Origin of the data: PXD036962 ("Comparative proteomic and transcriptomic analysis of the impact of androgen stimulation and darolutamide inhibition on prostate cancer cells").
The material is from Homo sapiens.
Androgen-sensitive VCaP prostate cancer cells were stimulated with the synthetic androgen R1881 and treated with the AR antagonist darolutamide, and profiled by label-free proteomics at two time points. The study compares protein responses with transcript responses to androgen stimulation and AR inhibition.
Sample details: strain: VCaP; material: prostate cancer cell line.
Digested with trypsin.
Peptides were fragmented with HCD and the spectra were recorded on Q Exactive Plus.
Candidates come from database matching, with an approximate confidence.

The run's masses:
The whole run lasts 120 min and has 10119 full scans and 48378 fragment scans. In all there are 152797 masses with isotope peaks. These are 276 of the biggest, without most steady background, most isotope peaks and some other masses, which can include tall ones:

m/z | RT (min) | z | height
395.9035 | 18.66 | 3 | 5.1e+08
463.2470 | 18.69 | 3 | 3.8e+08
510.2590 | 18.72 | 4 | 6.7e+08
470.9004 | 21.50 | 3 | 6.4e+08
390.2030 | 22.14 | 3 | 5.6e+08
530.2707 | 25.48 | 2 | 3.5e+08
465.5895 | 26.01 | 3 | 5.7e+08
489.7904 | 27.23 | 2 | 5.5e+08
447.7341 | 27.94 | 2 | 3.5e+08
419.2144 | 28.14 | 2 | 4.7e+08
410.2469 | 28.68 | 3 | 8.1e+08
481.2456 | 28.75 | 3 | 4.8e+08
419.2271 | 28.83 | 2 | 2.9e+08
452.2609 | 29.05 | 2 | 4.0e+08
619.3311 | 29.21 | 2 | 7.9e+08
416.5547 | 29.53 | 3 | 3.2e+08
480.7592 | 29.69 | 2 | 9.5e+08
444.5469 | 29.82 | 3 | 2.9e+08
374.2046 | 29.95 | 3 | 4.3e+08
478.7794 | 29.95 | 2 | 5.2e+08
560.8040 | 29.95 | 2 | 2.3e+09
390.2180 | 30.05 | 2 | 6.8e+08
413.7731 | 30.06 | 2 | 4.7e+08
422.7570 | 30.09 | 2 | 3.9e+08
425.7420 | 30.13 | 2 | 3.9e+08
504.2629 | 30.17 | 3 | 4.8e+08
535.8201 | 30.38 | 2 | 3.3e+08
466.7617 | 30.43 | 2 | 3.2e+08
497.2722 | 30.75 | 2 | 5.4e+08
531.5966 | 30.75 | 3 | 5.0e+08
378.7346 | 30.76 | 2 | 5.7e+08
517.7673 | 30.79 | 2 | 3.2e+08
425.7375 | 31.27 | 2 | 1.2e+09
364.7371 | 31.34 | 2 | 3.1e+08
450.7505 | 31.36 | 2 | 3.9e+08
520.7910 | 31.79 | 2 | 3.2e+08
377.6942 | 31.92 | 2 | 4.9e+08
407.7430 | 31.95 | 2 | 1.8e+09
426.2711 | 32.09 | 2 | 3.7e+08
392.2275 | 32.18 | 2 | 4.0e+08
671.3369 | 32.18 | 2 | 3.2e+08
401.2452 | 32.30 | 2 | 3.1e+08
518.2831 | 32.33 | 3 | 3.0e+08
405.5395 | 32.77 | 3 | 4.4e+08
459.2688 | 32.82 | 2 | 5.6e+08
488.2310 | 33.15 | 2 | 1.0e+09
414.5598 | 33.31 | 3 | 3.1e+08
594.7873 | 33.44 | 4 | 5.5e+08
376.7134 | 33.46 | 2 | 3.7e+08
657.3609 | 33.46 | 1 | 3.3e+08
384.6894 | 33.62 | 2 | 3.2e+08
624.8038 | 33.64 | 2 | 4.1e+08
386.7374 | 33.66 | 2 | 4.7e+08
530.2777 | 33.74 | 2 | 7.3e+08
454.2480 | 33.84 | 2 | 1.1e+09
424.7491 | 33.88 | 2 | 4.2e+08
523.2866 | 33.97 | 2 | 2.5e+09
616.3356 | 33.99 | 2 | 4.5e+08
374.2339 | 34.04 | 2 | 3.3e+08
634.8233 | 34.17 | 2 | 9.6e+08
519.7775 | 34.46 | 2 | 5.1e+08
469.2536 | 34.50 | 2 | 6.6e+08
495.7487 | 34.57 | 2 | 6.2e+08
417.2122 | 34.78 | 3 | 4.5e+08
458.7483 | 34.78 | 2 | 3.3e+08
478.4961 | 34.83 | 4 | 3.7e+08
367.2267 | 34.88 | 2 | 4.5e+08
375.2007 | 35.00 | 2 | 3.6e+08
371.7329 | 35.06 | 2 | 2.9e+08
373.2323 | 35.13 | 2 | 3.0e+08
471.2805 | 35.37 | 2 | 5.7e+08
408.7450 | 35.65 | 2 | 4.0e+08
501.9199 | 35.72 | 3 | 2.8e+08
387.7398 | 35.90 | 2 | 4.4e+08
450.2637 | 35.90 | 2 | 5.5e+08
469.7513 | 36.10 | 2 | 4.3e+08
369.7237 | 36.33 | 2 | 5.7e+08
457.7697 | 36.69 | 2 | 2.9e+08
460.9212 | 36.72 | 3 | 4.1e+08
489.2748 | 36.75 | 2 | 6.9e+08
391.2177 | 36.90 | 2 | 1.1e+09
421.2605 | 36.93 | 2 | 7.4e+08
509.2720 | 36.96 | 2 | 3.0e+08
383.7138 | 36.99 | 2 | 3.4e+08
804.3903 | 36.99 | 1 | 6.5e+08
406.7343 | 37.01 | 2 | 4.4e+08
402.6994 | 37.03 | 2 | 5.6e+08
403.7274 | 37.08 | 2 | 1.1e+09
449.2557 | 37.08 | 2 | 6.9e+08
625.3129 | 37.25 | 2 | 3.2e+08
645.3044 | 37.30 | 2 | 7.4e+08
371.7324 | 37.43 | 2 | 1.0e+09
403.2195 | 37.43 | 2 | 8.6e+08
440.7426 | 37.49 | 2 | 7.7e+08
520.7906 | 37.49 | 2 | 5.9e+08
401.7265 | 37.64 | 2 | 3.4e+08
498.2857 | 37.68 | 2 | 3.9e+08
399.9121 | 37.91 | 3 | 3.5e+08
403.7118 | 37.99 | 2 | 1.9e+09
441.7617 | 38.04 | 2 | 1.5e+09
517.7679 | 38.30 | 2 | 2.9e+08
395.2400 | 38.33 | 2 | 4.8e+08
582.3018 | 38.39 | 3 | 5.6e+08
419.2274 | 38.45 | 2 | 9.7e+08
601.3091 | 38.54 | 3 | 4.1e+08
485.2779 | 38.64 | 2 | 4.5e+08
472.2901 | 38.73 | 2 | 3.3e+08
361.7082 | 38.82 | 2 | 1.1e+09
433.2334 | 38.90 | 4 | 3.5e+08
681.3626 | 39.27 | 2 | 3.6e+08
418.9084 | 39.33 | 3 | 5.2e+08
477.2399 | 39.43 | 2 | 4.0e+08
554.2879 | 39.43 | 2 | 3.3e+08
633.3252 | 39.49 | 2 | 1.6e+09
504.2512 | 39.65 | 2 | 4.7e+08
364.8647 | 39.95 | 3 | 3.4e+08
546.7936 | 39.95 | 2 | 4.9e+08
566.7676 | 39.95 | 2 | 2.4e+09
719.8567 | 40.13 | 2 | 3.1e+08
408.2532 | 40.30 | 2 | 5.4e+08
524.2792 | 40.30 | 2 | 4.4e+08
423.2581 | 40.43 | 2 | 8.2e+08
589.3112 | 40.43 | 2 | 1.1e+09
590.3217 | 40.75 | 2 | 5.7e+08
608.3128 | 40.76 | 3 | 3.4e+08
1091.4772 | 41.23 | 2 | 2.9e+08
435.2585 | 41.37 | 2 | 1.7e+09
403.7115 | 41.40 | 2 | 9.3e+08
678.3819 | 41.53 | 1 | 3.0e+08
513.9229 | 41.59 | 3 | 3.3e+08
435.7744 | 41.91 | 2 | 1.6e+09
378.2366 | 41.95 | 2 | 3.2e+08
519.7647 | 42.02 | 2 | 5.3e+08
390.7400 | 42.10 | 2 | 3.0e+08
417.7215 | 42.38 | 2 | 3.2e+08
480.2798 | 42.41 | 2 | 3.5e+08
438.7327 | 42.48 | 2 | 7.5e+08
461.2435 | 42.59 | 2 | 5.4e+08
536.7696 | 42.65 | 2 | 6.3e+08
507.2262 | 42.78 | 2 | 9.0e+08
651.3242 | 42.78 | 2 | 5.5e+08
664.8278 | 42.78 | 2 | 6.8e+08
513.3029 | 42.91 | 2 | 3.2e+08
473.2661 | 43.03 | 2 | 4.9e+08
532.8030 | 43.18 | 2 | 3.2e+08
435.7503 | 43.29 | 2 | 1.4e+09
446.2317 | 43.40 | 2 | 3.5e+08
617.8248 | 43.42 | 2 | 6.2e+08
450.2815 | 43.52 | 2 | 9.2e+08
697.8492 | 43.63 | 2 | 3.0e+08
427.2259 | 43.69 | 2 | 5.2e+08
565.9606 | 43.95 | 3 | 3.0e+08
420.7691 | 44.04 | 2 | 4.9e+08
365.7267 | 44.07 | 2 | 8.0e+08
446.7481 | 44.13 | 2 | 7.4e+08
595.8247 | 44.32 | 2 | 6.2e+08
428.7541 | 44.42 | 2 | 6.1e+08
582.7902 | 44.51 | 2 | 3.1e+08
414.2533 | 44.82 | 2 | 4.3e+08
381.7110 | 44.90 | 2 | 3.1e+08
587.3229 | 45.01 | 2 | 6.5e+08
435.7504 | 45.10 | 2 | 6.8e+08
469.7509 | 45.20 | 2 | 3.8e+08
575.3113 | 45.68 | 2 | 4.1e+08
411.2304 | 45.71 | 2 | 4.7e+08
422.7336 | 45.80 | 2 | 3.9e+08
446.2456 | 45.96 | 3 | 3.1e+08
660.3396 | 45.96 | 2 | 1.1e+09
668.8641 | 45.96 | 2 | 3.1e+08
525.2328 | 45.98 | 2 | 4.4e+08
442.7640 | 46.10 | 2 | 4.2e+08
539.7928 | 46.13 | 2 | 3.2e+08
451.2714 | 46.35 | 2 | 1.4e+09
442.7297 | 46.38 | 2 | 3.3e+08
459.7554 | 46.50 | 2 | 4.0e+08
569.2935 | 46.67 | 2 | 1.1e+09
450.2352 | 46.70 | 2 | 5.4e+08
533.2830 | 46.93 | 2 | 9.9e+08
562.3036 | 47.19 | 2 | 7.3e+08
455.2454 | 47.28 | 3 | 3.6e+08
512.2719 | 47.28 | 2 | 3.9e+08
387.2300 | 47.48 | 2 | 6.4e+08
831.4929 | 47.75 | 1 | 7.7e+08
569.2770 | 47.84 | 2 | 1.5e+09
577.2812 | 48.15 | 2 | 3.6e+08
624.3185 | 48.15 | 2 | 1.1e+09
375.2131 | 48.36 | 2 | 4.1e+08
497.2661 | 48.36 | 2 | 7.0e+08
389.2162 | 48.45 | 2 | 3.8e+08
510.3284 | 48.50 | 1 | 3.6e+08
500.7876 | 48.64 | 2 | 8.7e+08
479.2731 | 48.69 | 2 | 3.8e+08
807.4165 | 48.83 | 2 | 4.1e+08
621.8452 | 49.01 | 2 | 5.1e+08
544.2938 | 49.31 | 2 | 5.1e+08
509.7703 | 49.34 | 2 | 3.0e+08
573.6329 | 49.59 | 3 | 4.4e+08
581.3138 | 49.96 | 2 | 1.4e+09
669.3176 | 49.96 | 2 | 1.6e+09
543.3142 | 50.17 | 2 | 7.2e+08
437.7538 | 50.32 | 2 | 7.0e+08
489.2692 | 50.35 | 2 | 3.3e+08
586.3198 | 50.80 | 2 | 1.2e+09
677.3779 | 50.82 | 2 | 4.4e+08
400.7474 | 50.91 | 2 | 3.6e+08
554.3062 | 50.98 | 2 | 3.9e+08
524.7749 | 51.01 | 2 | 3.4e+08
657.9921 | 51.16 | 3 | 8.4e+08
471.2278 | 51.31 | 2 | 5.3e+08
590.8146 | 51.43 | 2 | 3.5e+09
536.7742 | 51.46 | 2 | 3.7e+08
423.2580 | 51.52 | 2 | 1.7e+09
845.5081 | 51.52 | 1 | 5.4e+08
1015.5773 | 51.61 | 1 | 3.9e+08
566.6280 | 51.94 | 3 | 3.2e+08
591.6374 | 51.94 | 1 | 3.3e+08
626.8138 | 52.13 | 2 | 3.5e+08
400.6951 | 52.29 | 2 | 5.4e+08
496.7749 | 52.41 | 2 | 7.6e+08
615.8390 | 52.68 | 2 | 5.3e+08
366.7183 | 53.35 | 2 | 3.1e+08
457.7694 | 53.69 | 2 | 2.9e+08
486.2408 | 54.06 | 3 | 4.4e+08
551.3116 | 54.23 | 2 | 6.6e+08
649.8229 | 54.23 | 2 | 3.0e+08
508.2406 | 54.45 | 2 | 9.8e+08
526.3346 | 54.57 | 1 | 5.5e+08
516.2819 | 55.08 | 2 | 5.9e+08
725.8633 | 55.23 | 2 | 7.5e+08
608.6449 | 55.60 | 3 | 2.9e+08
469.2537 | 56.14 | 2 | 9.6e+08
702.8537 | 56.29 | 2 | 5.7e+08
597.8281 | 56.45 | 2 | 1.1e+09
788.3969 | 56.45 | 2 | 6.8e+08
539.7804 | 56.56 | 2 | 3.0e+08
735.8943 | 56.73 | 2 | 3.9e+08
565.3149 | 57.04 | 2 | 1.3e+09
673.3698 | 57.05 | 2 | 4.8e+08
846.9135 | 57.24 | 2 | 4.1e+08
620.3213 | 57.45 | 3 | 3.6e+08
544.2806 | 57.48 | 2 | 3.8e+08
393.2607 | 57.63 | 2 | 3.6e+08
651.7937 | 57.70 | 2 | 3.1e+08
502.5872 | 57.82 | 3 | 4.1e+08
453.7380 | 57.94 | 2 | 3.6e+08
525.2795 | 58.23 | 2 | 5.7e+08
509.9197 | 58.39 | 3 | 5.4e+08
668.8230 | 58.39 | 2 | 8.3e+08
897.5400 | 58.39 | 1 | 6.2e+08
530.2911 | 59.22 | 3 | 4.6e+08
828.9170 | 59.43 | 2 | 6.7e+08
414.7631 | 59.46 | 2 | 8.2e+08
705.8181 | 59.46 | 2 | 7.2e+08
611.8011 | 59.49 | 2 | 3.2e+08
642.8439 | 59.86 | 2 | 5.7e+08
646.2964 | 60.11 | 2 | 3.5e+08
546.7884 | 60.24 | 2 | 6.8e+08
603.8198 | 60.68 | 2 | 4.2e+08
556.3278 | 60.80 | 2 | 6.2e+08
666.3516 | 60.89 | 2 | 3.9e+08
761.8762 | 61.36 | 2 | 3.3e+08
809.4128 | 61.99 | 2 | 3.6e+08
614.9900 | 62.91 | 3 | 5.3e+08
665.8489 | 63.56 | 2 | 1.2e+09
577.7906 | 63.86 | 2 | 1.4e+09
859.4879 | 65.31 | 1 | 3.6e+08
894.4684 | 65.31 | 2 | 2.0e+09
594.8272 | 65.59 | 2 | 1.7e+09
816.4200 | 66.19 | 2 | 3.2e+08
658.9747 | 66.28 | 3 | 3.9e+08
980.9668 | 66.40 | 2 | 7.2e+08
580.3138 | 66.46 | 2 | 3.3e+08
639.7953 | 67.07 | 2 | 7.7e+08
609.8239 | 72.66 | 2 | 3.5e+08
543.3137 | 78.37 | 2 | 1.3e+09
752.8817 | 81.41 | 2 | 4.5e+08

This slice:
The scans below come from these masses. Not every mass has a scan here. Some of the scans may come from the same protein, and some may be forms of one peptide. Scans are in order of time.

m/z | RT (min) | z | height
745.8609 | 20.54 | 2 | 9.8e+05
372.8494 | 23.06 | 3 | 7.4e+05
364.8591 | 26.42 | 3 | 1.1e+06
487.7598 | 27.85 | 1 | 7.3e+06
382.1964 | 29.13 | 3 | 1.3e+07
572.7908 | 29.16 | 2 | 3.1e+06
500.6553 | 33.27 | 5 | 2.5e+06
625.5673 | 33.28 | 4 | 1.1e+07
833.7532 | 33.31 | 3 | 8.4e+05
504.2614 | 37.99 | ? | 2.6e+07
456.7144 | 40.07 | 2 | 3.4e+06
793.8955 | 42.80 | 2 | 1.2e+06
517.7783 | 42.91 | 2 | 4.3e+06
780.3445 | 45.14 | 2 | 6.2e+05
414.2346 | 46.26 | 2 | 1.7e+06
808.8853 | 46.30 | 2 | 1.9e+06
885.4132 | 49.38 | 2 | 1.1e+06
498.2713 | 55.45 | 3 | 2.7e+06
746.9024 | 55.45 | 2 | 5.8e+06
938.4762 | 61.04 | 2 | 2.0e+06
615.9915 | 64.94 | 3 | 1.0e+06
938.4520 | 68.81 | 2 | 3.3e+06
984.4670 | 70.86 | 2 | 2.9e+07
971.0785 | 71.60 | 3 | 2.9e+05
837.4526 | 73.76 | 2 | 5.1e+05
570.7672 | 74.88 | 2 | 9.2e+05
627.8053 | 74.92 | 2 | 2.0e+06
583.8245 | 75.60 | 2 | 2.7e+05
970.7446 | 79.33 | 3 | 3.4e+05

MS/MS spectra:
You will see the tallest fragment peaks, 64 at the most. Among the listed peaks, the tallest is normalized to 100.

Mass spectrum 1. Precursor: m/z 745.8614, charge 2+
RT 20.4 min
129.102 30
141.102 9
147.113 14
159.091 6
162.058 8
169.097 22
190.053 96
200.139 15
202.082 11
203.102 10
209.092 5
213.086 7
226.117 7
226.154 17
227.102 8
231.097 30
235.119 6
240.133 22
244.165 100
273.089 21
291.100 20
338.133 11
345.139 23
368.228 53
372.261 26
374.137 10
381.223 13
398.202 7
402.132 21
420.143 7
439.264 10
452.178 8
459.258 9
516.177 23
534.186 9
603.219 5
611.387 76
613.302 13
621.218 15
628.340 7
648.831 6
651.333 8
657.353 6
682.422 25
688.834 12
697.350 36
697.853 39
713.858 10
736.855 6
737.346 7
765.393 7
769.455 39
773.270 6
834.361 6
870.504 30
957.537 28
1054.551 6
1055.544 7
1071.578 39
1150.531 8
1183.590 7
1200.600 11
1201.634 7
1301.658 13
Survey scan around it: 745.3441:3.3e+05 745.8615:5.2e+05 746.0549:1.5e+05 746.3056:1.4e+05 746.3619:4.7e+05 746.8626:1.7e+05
Fragment annotation: 147.113: y1; 244.165: y2; 372.261: y3; 611.387: y6; 682.422: y7; 769.455: y8; 870.504: y9; 957.537: y10; 1071.578: y11; 1301.658: y13; 651.333: y13++; 190.053: b1; 291.100: b2; 420.143: b3; 534.186: b4; 621.218: b5; 129.102: y1-H2O; 226.154: y2-H2O; 1054.551: y11-NH3; 1183.590: y12-NH3; 227.102: b2-CH4SO; 273.089: b2-H2O; 402.132: b3-H2O; 516.177: b4-H2O; 162.058: a1; 713.858: p-CH4SO++; 736.855: p-H2O++; 737.346: p-NH3++; 141.102: int AP-CO; 169.097: int AP; 200.139: int AK; 202.082: int NS; 203.102: int TE-CO; 213.086: int TE-H2O; 231.097: int TE; 240.133: int APA; 345.139: int TEN; 368.228: int PAAK
Leading candidate: (+42.01)-M(+15.99)TENSTSAPAAKPK [secure, 99%]
Protein: Histone H1.0 (H1-0, P07305)

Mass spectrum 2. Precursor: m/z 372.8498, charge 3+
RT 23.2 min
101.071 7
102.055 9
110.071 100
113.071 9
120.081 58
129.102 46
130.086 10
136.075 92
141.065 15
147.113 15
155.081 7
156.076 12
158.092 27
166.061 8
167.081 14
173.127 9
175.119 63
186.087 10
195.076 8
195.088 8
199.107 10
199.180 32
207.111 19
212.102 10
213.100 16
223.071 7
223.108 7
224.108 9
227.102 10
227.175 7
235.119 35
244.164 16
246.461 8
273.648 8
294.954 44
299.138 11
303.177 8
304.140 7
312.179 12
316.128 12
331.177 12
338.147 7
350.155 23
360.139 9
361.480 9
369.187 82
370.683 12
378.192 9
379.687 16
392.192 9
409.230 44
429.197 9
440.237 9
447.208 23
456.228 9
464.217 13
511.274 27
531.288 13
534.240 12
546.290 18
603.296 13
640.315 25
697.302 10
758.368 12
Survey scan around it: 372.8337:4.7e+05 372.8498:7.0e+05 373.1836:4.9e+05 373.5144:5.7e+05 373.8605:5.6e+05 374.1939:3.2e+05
Fragment annotation: 175.119: y1; 312.179: y2; 409.230: y3; 546.290: y4; 273.648: y4++; 758.368: y6; 379.687: y6++; 155.081: b2; 212.102: b3; 456.228: b5; 158.092: y1-NH3; 370.683: y6-H2O++; 110.071: imm(H); 120.081: imm(F)
Leading candidate: PGGFPDHPHR [secure, 99%]
Protein: Pirin (PIR, O00625)

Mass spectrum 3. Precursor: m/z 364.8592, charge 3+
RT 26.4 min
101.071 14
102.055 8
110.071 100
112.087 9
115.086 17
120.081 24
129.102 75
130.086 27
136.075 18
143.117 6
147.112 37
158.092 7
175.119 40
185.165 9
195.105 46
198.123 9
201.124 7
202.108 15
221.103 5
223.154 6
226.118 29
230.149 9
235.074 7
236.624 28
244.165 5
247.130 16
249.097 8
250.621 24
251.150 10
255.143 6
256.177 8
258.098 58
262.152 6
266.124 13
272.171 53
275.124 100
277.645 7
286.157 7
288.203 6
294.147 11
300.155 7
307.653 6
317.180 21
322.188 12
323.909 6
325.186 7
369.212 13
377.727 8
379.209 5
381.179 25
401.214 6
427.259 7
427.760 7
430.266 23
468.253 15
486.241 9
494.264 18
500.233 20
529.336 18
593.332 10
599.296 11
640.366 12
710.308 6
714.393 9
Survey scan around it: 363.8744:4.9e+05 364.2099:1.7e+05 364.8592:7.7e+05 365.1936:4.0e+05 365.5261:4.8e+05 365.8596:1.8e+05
Fragment annotation: 147.112: y1; 294.147: y2; 381.179: y3; 494.264: y4; 593.332: y5; 275.124: b2; 500.233: b4; 250.621: b4++; 300.155: b5++; 129.102: y1-H2O; 130.086: y1-NH3; 230.149: y2-CH4SO; 317.180: y3-CH4SO; 430.266: y4-CH4SO; 529.336: y5-CH4SO; 401.214: y7-NH3++; 247.130: a2; 325.186: int PQV; 101.071: imm(Q); 110.071: imm(H)
Leading candidate: HHPQVLSM(+15.99)K [secure, 99%]
Protein: Bifunctional purine biosynthesis protein ATIC (ATIC, P31939)

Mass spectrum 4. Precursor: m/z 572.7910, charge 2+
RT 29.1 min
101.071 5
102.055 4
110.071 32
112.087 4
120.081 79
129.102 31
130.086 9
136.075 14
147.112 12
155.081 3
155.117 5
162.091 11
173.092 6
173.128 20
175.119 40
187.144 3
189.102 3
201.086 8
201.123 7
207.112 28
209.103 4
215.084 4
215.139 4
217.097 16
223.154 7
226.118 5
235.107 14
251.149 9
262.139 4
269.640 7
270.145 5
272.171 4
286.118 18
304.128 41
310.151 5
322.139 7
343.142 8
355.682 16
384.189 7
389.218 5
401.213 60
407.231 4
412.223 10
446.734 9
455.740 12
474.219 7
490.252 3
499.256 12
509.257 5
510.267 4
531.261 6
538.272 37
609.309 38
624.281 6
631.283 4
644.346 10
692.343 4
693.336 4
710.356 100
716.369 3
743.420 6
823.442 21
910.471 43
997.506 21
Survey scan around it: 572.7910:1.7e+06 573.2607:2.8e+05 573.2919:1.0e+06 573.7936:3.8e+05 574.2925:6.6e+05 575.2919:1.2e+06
Fragment annotation: 175.119: y1; 401.213: y3; 538.272: y4; 609.309: y5; 710.356: y6; 355.682: y6++; 823.442: y7; 412.223: y7++; 910.471: y8; 455.740: y8++; 997.506: y9; 499.256: y9++; 235.107: b2; 322.139: b3; 384.189: y3-NH3; 692.343: y6-H2O; 693.336: y6-NH3; 446.734: y8-H2O++; 490.252: y9-H2O++; 217.097: b2-H2O; 304.128: b3-H2O; 207.112: a2; 155.081: int TA-H2O; 173.092: int TA; 173.128: int SI-CO; 187.144: int IT-CO; 201.123: int SI; 209.103: int AH; 215.139: int IT; 310.151: int TAH; 102.055: imm(E); 110.071: imm(H); 112.087: imm(R-NH3); 120.081: imm(F)
Leading candidate: FSSITAHPER [secure, 99%]
Protein: General transcription factor 3C polypeptide 2 (GTF3C2, Q8WUA4)

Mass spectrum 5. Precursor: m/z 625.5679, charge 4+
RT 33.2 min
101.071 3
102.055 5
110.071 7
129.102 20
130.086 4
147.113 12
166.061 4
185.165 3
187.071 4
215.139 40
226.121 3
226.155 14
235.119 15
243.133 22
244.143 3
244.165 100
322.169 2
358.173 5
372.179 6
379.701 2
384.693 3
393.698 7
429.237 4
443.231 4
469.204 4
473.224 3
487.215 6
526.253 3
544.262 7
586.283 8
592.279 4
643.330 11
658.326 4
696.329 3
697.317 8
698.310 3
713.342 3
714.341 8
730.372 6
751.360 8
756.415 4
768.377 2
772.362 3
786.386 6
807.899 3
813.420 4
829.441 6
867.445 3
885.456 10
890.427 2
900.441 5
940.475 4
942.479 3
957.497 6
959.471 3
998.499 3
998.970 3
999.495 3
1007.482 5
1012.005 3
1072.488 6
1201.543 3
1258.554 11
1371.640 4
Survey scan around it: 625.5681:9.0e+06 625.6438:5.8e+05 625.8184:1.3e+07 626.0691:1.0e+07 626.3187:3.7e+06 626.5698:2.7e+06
Fragment annotation: 147.113: y1; 244.165: y2; 244.143: y4++; 730.372: y6; 829.441: y7; 957.497: y8; 658.326: y12++; 751.360: y14++; 807.899: y15++; 1012.005: y19++; 243.133: b2; 786.386: b7; 393.698: b7++; 885.456: b8; 443.231: b8++; 129.102: y1-H2O; 130.086: y1-NH3; 226.155: y2-H2O; 713.342: y6-NH3; 940.475: y8-NH3; 768.377: b7-H2O; 384.693: b7-H2O++; 867.445: b8-H2O; 215.139: a2; 187.071: int GE; 235.119: int PH; 358.173: int NKD; 372.179: int PHH; 473.224: int PHHT; 487.215: int ENKD; 544.262: int PHHTA; 643.330: int PHHTAV; 101.071: imm(Q); 102.055: imm(E); 110.071: imm(H)
Leading candidate: IEPHHTAVLGEGDSVQVENKDPK [secure, 99%]
Protein: Pirin (PIR, O00625)

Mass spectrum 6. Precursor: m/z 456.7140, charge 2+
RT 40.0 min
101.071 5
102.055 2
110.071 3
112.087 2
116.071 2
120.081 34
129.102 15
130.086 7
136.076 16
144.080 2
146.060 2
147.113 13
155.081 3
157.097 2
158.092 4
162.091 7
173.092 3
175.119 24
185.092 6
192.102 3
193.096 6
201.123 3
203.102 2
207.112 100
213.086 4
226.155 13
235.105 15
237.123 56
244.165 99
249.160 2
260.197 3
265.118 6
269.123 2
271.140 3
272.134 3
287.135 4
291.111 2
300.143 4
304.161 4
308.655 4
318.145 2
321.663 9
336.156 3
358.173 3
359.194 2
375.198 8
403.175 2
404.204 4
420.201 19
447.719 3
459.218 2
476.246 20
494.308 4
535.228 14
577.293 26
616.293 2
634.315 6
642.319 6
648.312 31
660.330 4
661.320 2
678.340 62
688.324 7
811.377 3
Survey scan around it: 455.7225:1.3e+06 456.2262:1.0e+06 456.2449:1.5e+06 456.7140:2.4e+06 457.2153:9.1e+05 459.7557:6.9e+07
Fragment annotation: 175.119: y1; 420.201: y3; 535.228: y4; 648.312: y5; 811.377: y6; 265.118: b2; 158.092: y1-NH3; 272.134: y2-NH3; 403.175: y3-NH3; 237.123: a2; 112.087: imm(R-NH3); 136.076: imm(Y)
Leading candidate: TYLDMNR [secure, 99%]
Protein: Vacuolar protein sorting-associated protein 18 homolog (VPS18, Q9P253)

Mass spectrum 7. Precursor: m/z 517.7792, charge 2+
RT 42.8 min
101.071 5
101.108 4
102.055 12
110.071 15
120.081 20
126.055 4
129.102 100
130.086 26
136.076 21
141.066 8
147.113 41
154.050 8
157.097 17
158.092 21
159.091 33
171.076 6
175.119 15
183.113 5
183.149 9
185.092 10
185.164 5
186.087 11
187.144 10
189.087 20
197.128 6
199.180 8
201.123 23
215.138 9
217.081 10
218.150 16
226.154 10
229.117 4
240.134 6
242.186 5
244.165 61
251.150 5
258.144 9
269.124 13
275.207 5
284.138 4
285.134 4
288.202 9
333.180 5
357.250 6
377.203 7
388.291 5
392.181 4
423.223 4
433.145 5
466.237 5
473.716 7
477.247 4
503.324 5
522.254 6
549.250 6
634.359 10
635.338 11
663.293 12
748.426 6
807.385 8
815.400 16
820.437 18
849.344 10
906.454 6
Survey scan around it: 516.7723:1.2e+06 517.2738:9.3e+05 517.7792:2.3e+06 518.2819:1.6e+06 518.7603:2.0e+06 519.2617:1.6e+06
Fragment annotation: 147.113: y1; 244.165: y2; 522.254: y4; 635.338: y5; 748.426: y6; 186.087: b2; 129.102: y1-H2O; 130.086: y1-NH3; 226.154: y2-H2O; 269.124: b3-H2O; 158.092: a2; 392.181: int IYD; 101.108: imm(K); 136.076: imm(Y)
Leading candidate: NATIIYDPK [secure, 99%]
Protein: Copper-transporting ATPase 1 (ATP7A, Q04656)

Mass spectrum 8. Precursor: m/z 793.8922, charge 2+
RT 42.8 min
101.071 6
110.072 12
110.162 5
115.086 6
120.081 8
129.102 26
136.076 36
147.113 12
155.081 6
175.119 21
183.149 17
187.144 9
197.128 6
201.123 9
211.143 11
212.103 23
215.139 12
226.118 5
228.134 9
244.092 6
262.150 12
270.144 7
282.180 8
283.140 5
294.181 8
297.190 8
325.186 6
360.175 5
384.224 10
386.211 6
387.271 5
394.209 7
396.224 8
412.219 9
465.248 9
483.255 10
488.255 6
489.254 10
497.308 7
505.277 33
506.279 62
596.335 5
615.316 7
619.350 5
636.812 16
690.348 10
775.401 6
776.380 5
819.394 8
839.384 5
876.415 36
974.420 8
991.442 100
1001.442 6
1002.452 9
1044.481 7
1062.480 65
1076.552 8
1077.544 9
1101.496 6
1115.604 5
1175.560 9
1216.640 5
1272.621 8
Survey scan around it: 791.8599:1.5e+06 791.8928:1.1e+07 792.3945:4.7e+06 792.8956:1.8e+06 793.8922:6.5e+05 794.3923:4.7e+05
Fragment annotation: 175.119: y1; 262.150: y2; 690.348: y6; 819.394: y7; 876.415: y8; 991.442: y9; 1062.480: y10; 1175.560: y11; 1272.621: y12; 636.812: y12++; 201.123: b2; 412.219: b5; 596.335: b7; 974.420: y9-NH3; 394.209: b5-H2O; 384.224: a5; 212.103: int GGP; 244.092: int AN(+0.98)G; 282.180: int PLA; 325.186: int GGPL
Leading candidate: LSGGPLAN(+0.98)GENSNLSR [secure, 99%]
Protein: Zinc finger protein 318 (ZNF318, Q5VUA4)

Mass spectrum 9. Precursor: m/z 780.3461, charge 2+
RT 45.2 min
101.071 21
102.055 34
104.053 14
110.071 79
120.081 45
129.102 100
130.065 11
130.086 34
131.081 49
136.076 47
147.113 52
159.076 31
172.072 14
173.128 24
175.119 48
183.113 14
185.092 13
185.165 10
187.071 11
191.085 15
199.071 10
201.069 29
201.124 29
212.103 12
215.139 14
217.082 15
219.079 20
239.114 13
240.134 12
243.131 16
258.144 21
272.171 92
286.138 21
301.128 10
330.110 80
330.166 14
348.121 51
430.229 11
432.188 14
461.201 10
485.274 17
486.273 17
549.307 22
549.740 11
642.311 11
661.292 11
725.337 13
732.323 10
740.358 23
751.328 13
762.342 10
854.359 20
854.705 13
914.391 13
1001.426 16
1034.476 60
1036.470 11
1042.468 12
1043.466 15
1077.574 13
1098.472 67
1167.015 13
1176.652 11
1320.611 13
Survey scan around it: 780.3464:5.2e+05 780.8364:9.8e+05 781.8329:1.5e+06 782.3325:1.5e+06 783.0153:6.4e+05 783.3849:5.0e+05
Fragment annotation: 147.113: y1; 751.328: y7; 914.391: y8; 1001.426: y9; 1098.472: y10; 549.740: y10++; 219.079: b2; 348.121: b3; 461.201: b4; 129.102: y1-H2O; 130.086: y1-NH3; 258.144: y2-H2O; 330.166: y3-NH3; 1034.476: y10-CH4SO; 201.069: b2-H2O; 330.110: b3-H2O; 191.085: a2; 102.055: imm(E); 104.053: imm(M); 136.076: imm(Y)
Leading candidate: MSELPSYGEM(+15.99)AAEK via the M+1 peak [secure, 99%]
Protein: EH domain-binding protein 1 (EHBP1, Q8NDI1)

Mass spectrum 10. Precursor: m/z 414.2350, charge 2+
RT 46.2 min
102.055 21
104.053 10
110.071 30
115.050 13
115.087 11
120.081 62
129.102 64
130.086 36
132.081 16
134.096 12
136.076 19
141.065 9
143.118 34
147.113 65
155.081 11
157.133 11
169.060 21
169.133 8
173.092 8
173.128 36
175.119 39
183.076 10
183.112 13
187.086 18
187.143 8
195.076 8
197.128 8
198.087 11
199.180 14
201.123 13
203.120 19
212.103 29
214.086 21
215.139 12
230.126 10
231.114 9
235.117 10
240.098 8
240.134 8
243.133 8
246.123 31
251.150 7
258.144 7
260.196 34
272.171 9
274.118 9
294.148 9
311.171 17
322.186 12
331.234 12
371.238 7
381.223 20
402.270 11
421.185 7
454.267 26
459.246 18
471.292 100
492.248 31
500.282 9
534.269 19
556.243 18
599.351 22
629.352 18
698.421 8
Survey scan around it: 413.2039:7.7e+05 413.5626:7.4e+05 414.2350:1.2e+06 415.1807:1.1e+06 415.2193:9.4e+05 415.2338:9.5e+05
Fragment annotation: 147.113: y1; 260.196: y2; 471.292: y4; 698.421: y6; 243.133: b2; 129.102: y1-H2O; 130.086: y1-NH3; 454.267: y4-NH3; 102.055: a1; 215.139: a2
Leading candidate: ELNNPLK [favoured, 65%]
Protein: Tubulin polyglutamylase TTLL7 (TTLL7, Q6ZT98), if the peptide is right

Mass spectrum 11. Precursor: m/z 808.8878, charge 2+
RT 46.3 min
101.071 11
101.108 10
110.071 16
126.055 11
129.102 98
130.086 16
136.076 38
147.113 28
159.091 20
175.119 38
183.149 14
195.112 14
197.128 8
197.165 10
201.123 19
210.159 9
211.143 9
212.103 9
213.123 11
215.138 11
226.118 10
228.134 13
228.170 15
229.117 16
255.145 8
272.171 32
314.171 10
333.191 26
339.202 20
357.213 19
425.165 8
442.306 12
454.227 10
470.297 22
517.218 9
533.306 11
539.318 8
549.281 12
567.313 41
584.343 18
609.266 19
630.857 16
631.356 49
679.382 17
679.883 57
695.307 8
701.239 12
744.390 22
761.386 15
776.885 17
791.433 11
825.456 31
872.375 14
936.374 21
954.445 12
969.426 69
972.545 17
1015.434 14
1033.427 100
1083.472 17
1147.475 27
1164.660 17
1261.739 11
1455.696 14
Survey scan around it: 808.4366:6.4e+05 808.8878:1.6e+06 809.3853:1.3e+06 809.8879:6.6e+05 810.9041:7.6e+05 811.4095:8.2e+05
Fragment annotation: 147.113: y1; 333.191: y2; 609.266: y4; 936.374: y7; 1033.427: y8; 517.218: y8++; 1147.475: y9; 695.307: y11++; 228.170: b2; 357.213: b3; 470.297: b4; 584.343: b5; 129.102: y1-H2O; 130.086: y1-NH3; 872.375: y7-CH4SO; 969.426: y8-CH4SO; 1083.472: y9-CH4SO; 210.159: b2-H2O; 211.143: b2-NH3; 339.202: b3-H2O; 567.313: b5-NH3; 101.108: a1; 776.885: p-CH4SO++; 425.165: int PPDD; 454.227: int EINP; 701.239: int PPDDM(+15.99)E; 159.091: imm(W)
Leading candidate: KVEINPPDDM(+15.99)EWK [secure, 99%]
Protein: Protein SGT1 homolog (SUGT1, Q9Y2Z0)

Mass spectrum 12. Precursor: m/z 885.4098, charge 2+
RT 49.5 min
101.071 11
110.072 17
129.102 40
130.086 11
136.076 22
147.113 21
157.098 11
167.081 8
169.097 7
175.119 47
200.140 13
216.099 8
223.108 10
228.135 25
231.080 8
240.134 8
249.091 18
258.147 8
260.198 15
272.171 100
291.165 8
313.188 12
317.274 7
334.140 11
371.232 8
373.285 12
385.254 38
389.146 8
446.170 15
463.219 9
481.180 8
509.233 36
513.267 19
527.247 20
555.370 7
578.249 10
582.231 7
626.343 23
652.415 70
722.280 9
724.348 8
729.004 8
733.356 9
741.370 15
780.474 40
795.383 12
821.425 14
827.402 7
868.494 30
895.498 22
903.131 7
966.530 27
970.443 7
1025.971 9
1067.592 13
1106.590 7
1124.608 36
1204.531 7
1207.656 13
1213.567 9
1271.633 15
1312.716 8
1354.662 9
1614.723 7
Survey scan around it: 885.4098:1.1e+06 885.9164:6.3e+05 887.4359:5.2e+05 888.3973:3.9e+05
Fragment annotation: 175.119: y1; 272.171: y2; 385.254: y3; 555.370: y5; 652.415: y6; 780.474: y7; 895.498: y8; 966.530: y9; 1067.592: y10; 1124.608: y11; 1271.633: y12; 1106.590: y11-H2O; 334.140: b3-H2O; 481.180: b4-H2O; 223.108: a2; 231.080: int TM(+15.99)-H2O; 249.091: int TM(+15.99); 101.071: imm(Q); 136.076: imm(Y)
Leading candidate: SYTM(+15.99)M(+15.99)GTADQPGLIPR [secure, 99%]
Protein: Kinesin-like protein KIF13B (KIF13B, Q9NQT8)

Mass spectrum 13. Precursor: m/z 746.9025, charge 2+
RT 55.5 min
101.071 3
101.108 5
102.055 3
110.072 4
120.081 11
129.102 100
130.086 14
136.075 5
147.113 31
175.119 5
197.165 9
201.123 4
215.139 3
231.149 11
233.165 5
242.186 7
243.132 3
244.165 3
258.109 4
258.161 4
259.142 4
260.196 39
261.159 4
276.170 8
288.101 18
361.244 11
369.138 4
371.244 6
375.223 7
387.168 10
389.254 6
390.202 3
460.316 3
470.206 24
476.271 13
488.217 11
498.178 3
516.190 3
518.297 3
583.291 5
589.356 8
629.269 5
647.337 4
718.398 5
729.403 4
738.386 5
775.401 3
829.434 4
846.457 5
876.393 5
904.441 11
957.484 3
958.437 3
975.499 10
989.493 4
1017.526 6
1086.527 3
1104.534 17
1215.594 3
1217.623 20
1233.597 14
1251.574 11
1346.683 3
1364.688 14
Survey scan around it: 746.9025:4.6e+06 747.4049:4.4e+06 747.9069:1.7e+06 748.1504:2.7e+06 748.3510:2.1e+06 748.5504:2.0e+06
Fragment annotation: 147.113: y1; 260.196: y2; 375.223: y3; 476.271: y4; 589.356: y5; 718.398: y6; 846.457: y7; 975.499: y8; 1104.534: y9; 1217.623: y10; 1364.688: y11; 276.170: b2; 389.254: b3; 518.297: b4; 647.337: b5; 775.401: b6; 904.441: b7; 1017.526: b8; 1233.597: b10; 1346.683: b11; 129.102: y1-H2O; 130.086: y1-NH3; 242.186: y2-H2O; 829.434: y7-NH3; 957.484: y8-H2O; 1086.527: y9-H2O; 258.161: b2-H2O; 259.142: b2-NH3; 371.244: b3-H2O; 1215.594: b10-H2O; 101.108: a1; 738.386: p-NH3++; 215.139: int IT; 233.165: int FL-CO; 243.132: int LE; 258.109: int EQ; 261.159: int FL; 390.202: int FLE; 516.190: int EEQE; 101.071: imm(Q); 102.055: imm(E); 120.081: imm(F)
Leading candidate: KFLEEQEITDLK [probable, 90%]
Protein: 6-phosphofructo-2-kinase/fructose-2,6-bisphosphatase 2 (PFKFB2, O60825)

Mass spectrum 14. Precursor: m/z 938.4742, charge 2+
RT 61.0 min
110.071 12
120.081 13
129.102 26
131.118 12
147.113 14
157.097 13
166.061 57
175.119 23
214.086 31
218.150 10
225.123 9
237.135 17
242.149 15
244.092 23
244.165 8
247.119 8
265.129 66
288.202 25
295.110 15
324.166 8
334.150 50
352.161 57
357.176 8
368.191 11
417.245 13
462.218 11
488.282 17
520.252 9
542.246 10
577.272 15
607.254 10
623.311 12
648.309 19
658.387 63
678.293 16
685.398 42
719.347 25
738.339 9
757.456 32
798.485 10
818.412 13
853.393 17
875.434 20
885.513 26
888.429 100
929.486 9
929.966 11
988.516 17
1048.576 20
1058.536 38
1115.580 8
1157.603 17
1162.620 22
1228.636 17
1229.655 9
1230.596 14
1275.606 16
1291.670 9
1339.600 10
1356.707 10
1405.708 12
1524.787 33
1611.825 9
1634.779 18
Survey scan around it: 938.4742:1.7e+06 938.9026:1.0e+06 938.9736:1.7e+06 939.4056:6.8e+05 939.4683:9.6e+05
Fragment annotation: 147.113: y1; 218.150: y2; 462.218: y4; 678.293: y6; 888.429: y8; 1058.536: y10; 1157.603: y11; 1228.636: y12; 1356.707: y14; 1524.787: y16; 1611.825: y17; 166.061: b1; 265.129: b2; 352.161: b3; 520.252: b5; 577.272: b6; 648.309: b7; 719.347: b8; 818.412: b9; 875.434: b10; 988.516: b11; 129.102: y1-H2O; 247.119: b2-H2O; 334.150: b3-H2O; 237.135: a2; 324.166: a3; 929.966: p-NH3++; 157.097: int VG; 242.149: int AAV; 368.191: int PAGAA; 542.246: int PLSED; 110.071: imm(H)
Leading candidate: (+27.99)-HVSPAGAAVGIPLSEDEAK [probable, 85%]
Protein: Bifunctional purine biosynthesis protein ATIC (ATIC, P31939)

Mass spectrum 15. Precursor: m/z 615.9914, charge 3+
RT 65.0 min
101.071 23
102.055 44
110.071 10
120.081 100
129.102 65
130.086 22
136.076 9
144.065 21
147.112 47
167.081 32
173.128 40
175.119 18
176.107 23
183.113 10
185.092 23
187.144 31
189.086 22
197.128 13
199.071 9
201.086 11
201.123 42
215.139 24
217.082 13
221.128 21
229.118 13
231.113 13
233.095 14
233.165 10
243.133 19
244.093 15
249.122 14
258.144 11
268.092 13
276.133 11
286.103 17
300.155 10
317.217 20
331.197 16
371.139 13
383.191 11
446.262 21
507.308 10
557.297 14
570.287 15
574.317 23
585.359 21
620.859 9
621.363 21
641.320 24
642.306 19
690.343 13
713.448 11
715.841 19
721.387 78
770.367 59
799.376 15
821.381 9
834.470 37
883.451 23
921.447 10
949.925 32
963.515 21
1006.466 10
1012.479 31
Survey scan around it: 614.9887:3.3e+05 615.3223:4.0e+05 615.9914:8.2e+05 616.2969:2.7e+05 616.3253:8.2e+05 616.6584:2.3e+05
Fragment annotation: 147.112: y1; 317.217: y3; 446.262: y4; 574.317: y5; 721.387: y6; 834.470: y7; 963.515: y8; 570.287: b5; 641.320: b6; 770.367: b7; 883.451: b8; 129.102: y1-H2O; 130.086: y1-NH3; 557.297: y5-NH3; 300.155: int EGI; 101.071: imm(Q); 102.055: imm(E); 120.081: imm(F)
Leading candidate: KPENTAELEIFQEGIK [secure, 99%]
Protein: HEAT repeat-containing protein 5A (HEATR5A, Q86XA9)

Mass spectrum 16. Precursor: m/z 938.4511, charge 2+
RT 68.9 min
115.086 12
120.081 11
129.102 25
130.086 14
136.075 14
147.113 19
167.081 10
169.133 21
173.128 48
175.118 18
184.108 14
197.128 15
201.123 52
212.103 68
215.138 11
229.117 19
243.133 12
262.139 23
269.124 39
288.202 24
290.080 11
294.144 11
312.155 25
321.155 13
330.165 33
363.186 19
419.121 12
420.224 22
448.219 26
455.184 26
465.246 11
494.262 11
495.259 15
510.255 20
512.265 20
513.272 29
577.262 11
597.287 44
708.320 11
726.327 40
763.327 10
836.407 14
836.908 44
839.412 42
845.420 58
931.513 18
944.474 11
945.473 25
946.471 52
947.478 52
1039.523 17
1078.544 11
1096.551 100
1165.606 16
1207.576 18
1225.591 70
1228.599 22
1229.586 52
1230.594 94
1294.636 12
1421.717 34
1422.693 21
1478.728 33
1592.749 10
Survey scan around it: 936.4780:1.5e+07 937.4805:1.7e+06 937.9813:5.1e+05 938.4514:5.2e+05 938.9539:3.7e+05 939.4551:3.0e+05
Fragment annotation: 147.113: y1; 262.139: y2; 363.186: y3; 510.255: y4; 597.287: y5; 726.327: y6; 839.412: y7; 1039.523: y9; 1096.551: y10; 1225.591: y11; 1421.717: y13; 1478.728: y14; 845.420: y16++; 455.184: b5; 129.102: y1-H2O; 130.086: y1-NH3; 708.320: y6-H2O; 1078.544: y10-H2O; 1207.576: y11-H2O; 836.407: y16-H2O++; 836.908: y16-NH3++; 763.327: b8-NH3; 169.133: int PV-CO; 173.128: int TV-CO; 184.108: int PN-CO; 197.128: int PV; 201.123: int TV; 212.103: int PN; 215.138: int IE-CO; 229.117: int VE; 243.133: int IE; 269.124: int PNG; 312.155: int IES-H2O; 330.165: int IES; 465.246: int PNGPV; 120.081: imm(F)
Leading candidate: ADPNGPVEGTVIESFTDK [secure, 99%]
Protein: Translation initiation factor IF-2, mitochondrial (MTIF2, P46199)

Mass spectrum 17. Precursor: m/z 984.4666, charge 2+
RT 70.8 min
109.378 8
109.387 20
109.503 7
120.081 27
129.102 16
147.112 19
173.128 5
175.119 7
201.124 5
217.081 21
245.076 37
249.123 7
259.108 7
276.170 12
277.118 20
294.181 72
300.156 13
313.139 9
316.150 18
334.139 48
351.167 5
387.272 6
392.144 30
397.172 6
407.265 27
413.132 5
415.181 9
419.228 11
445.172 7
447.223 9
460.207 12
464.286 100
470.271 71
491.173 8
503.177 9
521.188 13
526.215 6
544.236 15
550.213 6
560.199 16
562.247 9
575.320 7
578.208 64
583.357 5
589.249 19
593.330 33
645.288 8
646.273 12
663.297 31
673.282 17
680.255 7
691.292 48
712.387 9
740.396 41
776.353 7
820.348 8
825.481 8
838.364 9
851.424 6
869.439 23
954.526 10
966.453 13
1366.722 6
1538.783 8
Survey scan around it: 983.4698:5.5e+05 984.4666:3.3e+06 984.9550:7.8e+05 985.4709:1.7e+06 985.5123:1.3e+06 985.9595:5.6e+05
Fragment annotation: no ion series assigned
Leading candidate: unidentified
Seems to contain ions of: SEVIGDGNQIEIEIPPTR (2+), giving 175.119: y1; 217.081: b2; 316.150: b3; 470.271: y4; 583.357: y5; 825.481: y7; 954.526: y8; 1538.783: y14

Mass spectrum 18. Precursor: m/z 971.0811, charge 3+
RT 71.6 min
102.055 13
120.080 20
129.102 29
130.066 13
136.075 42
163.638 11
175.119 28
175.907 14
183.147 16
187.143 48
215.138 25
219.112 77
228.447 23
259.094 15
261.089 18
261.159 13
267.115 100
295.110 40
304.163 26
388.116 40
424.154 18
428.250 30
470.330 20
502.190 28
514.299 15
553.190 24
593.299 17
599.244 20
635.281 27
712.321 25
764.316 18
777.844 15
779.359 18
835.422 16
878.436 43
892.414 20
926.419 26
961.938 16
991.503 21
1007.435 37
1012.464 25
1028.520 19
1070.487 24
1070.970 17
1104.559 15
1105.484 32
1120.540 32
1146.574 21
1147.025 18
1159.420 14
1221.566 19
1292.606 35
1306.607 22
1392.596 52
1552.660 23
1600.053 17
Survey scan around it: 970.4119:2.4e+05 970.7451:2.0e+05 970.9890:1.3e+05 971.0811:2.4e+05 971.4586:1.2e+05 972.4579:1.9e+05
Fragment annotation: 175.119: y1; 304.163: y2; 635.281: y5; 764.316: y6; 892.414: y7; 1007.435: y8; 1120.540: y9; 1221.566: y10; 1292.606: y11; 712.321: y12++; 1552.660: y13; 926.419: y16++; 961.938: y17++; 1012.464: y18++; 1105.484: y20++; 295.110: b2; 424.154: b3; 553.190: b4; 267.115: a2; 187.143: int TL-CO; 215.138: int TL; 261.089: int ME; 102.055: imm(E); 136.075: imm(Y)
Leading candidate: YMEEM(+15.99)ADTADAIEMATLDKEMAEER via the M+2 peak [secure, 99%]
Protein: Dynactin subunit 1 (DCTN1, Q14203)

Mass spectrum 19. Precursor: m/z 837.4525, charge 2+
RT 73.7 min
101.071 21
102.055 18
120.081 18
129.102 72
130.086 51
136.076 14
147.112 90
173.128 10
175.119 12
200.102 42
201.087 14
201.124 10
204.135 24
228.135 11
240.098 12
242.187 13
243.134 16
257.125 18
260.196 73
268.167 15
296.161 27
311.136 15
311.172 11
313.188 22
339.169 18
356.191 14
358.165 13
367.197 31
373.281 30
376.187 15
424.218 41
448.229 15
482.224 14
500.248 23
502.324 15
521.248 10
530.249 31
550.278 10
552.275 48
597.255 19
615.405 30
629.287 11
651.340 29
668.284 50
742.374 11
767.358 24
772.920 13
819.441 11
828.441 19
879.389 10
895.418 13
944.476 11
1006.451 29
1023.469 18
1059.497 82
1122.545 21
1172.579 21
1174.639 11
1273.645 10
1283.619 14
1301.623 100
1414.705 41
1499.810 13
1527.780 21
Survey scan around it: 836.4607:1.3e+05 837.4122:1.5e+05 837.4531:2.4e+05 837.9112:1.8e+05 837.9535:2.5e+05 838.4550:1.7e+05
Fragment annotation: 147.112: y1; 260.196: y2; 373.281: y3; 502.324: y4; 615.405: y5; 1174.639: y10; 772.920: y13++; 500.248: b4; 629.287: b5; 742.374: b6; 944.476: b8; 1059.497: b9; 530.249: b9++; 1172.579: b10; 1301.623: b11; 1414.705: b12; 1527.780: b13; 129.102: y1-H2O; 130.086: y1-NH3; 242.187: y2-H2O; 521.248: b9-H2O++; 1283.619: b11-H2O; 102.055: a1; 828.441: p-H2O++; 243.134: int EL
Leading candidate: ERVDELTTDLEILK [secure, 99%]
Protein: Dynactin subunit 1 (DCTN1, Q14203)

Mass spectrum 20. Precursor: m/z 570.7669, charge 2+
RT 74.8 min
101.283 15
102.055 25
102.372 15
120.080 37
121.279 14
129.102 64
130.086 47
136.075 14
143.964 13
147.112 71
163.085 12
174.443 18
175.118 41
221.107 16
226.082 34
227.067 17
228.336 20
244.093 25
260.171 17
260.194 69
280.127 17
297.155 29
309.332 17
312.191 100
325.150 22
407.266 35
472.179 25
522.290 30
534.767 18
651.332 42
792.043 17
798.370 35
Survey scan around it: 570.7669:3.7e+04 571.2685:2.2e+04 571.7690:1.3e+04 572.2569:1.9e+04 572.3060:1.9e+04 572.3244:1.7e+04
Fragment annotation: 147.112: y1; 260.194: y2; 407.266: y3; 522.290: y4; 651.332: y5; 798.370: y6; 244.093: b2; 129.102: y1-H2O; 130.086: y1-NH3; 226.082: b2-H2O; 227.067: b2-NH3; 325.150: b3-H2O; 472.179: b4-H2O; 102.055: a1; 120.080: imm(F)
Leading candidate: ENVM(+15.99)EDFLK [secure, 99%]
Protein: 6-phosphofructo-2-kinase/fructose-2,6-bisphosphatase 2 (PFKFB2, O60825)

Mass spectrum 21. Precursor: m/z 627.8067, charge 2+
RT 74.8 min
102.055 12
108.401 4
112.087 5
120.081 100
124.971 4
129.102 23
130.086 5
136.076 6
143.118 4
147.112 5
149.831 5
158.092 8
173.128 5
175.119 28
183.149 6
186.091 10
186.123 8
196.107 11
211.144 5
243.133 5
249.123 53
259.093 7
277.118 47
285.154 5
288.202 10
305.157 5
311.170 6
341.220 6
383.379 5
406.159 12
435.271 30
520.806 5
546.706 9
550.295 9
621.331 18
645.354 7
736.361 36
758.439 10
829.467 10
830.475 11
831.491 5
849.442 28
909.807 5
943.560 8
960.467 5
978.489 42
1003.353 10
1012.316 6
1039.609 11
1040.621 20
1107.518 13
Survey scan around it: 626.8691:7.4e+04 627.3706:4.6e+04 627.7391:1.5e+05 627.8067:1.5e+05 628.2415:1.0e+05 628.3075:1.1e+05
Fragment annotation: 175.119: y1; 435.271: y3; 550.295: y4; 621.331: y5; 311.170: y5++; 736.361: y6; 849.442: y7; 978.489: y8; 1107.518: y9; 277.118: b2; 406.159: b3; 158.092: y1-NH3; 305.157: y2-NH3; 960.467: y8-H2O; 249.123: a2; 243.133: int EL; 259.093: int EE; 102.055: imm(E); 112.087: imm(R-NH3); 120.081: imm(F)
Leading candidate: FEELN(+0.98)ADLFR [secure, 99%]
Protein: Heat shock cognate 71 kDa protein (HSPA8, P11142) (or a close relative)

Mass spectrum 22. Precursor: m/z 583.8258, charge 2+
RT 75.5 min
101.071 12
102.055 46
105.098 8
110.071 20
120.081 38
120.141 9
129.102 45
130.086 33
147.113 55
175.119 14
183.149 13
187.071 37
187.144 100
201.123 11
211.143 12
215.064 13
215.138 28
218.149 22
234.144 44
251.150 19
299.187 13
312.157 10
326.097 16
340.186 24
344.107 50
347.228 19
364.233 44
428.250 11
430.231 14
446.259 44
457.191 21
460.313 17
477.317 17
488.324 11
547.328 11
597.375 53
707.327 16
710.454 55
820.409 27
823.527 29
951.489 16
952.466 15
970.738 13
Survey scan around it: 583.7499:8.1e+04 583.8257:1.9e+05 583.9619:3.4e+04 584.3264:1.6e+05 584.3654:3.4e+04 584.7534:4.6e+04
Fragment annotation: 147.113: y1; 234.144: y2; 347.228: y3; 460.313: y4; 597.375: y5; 299.187: y5++; 710.454: y6; 823.527: y7; 215.064: b2; 344.107: b3; 457.191: b4; 707.327: b6; 820.409: b7; 129.102: y1-H2O; 130.086: y1-NH3; 326.097: b3-H2O; 187.071: a2; 201.123: int IS; 251.150: int IH; 364.233: int IIH; 477.317: int IIHL; 102.055: imm(E); 110.071: imm(H)
Leading candidate: (+27.99)-EGEIIHLISK [probable, 85%]
Protein: CD2-associated protein (CD2AP, Q9Y5K6)

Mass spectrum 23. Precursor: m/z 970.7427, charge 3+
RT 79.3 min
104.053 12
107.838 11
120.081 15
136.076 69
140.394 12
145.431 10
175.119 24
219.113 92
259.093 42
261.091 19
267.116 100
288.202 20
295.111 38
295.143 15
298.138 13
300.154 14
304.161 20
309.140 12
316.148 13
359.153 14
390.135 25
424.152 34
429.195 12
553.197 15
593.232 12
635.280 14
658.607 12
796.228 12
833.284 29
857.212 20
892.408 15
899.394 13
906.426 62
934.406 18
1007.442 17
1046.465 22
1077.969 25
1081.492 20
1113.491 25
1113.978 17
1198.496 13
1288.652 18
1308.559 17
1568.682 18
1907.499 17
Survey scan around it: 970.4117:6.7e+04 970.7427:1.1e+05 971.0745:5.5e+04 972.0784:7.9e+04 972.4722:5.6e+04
Fragment annotation: 175.119: y1; 304.161: y2; 635.280: y5; 892.408: y7; 1007.442: y8; 1568.682: y13; 934.406: y16++; 1077.969: y19++; 1113.491: y20++; 295.111: b2; 424.152: b3; 553.197: b4; 309.140: y5-H2O++; 1081.492: y20-CH4SO++; 267.116: a2; 259.093: int EE; 261.091: int ME; 300.154: int DAI; 359.153: int ADTA; 429.195: int DAIE; 104.053: imm(M); 136.076: imm(Y)
Leading candidate: YMEEMADTADAIEM(+15.99)ATLDKEMAEER via the M+1 peak [secure, 99%]
Protein: Dynactin subunit 1 (DCTN1, Q14203)

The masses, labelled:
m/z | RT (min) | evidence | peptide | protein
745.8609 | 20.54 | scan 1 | (+42.01)-M(+15.99)TENSTSAPAAKPK | H1-0
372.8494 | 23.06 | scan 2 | PGGFPDHPHR | PIR
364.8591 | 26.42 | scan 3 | HHPQVLSM(+15.99)K | ATIC
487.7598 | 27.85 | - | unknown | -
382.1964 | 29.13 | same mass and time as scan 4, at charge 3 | FSSITAHPER | GTF3C2
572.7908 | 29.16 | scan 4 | FSSITAHPER | GTF3C2
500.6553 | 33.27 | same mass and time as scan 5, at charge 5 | IEPHHTAVLGEGDSVQVENKDPK | PIR
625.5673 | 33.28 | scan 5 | IEPHHTAVLGEGDSVQVENKDPK | PIR
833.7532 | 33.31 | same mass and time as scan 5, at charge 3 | IEPHHTAVLGEGDSVQVENKDPK | PIR
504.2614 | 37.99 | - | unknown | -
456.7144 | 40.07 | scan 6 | TYLDMNR | VPS18
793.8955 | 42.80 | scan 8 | LSGGPLAN(+0.98)GENSNLSR | ZNF318
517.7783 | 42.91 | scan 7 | NATIIYDPK | ATP7A
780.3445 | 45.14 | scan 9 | MSELPSYGEM(+15.99)AAEK via the M+1 peak | EHBP1
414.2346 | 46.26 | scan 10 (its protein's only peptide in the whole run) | ELNNPLK (uncertain) | TTLL7, if the peptide is right (rests on one peptide)
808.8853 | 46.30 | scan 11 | KVEINPPDDM(+15.99)EWK | SUGT1
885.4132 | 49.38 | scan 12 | SYTM(+15.99)M(+15.99)GTADQPGLIPR | KIF13B
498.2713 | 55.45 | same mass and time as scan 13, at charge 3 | KFLEEQEITDLK | PFKFB2
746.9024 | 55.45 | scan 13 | KFLEEQEITDLK | PFKFB2
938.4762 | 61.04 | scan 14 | (+27.99)-HVSPAGAAVGIPLSEDEAK | ATIC
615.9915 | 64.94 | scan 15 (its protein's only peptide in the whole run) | KPENTAELEIFQEGIK | HEATR5A (rests on one peptide)
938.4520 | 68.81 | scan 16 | ADPNGPVEGTVIESFTDK | MTIF2
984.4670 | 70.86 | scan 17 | unknown | -
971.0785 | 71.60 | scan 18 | YMEEM(+15.99)ADTADAIEMATLDKEMAEER via the M+2 peak | DCTN1
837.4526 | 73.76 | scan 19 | ERVDELTTDLEILK | DCTN1
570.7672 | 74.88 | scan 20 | ENVM(+15.99)EDFLK | PFKFB2
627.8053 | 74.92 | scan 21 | FEELN(+0.98)ADLFR | HSPA8 (or a close relative)
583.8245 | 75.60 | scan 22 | (+27.99)-EGEIIHLISK | CD2AP
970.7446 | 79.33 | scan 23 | YMEEMADTADAIEM(+15.99)ATLDKEMAEER via the M+1 peak | DCTN1

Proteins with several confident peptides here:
- Scans 2 and 5: 2 peptides of Pirin (PIR, O00625). These scans cover residues 50-59 and 212-234 of its 290 residues.
- Scans 3 and 14: 2 peptides of Bifunctional purine biosynthesis protein ATIC (ATIC, P31939). These scans cover residues 267-285 and 469-477 of its 592 residues.
- Scans 13 and 20: 2 peptides of 6-phosphofructo-2-kinase/fructose-2,6-bisphosphatase 2 (PFKFB2, O60825). These scans cover residues 184-192 and 287-298 of its 505 residues.
- Scans 18, 19 and 23: 2 peptides of Dynactin subunit 1 (DCTN1, Q14203). These scans cover residues 293-317 and 330-343 of its 1278 residues.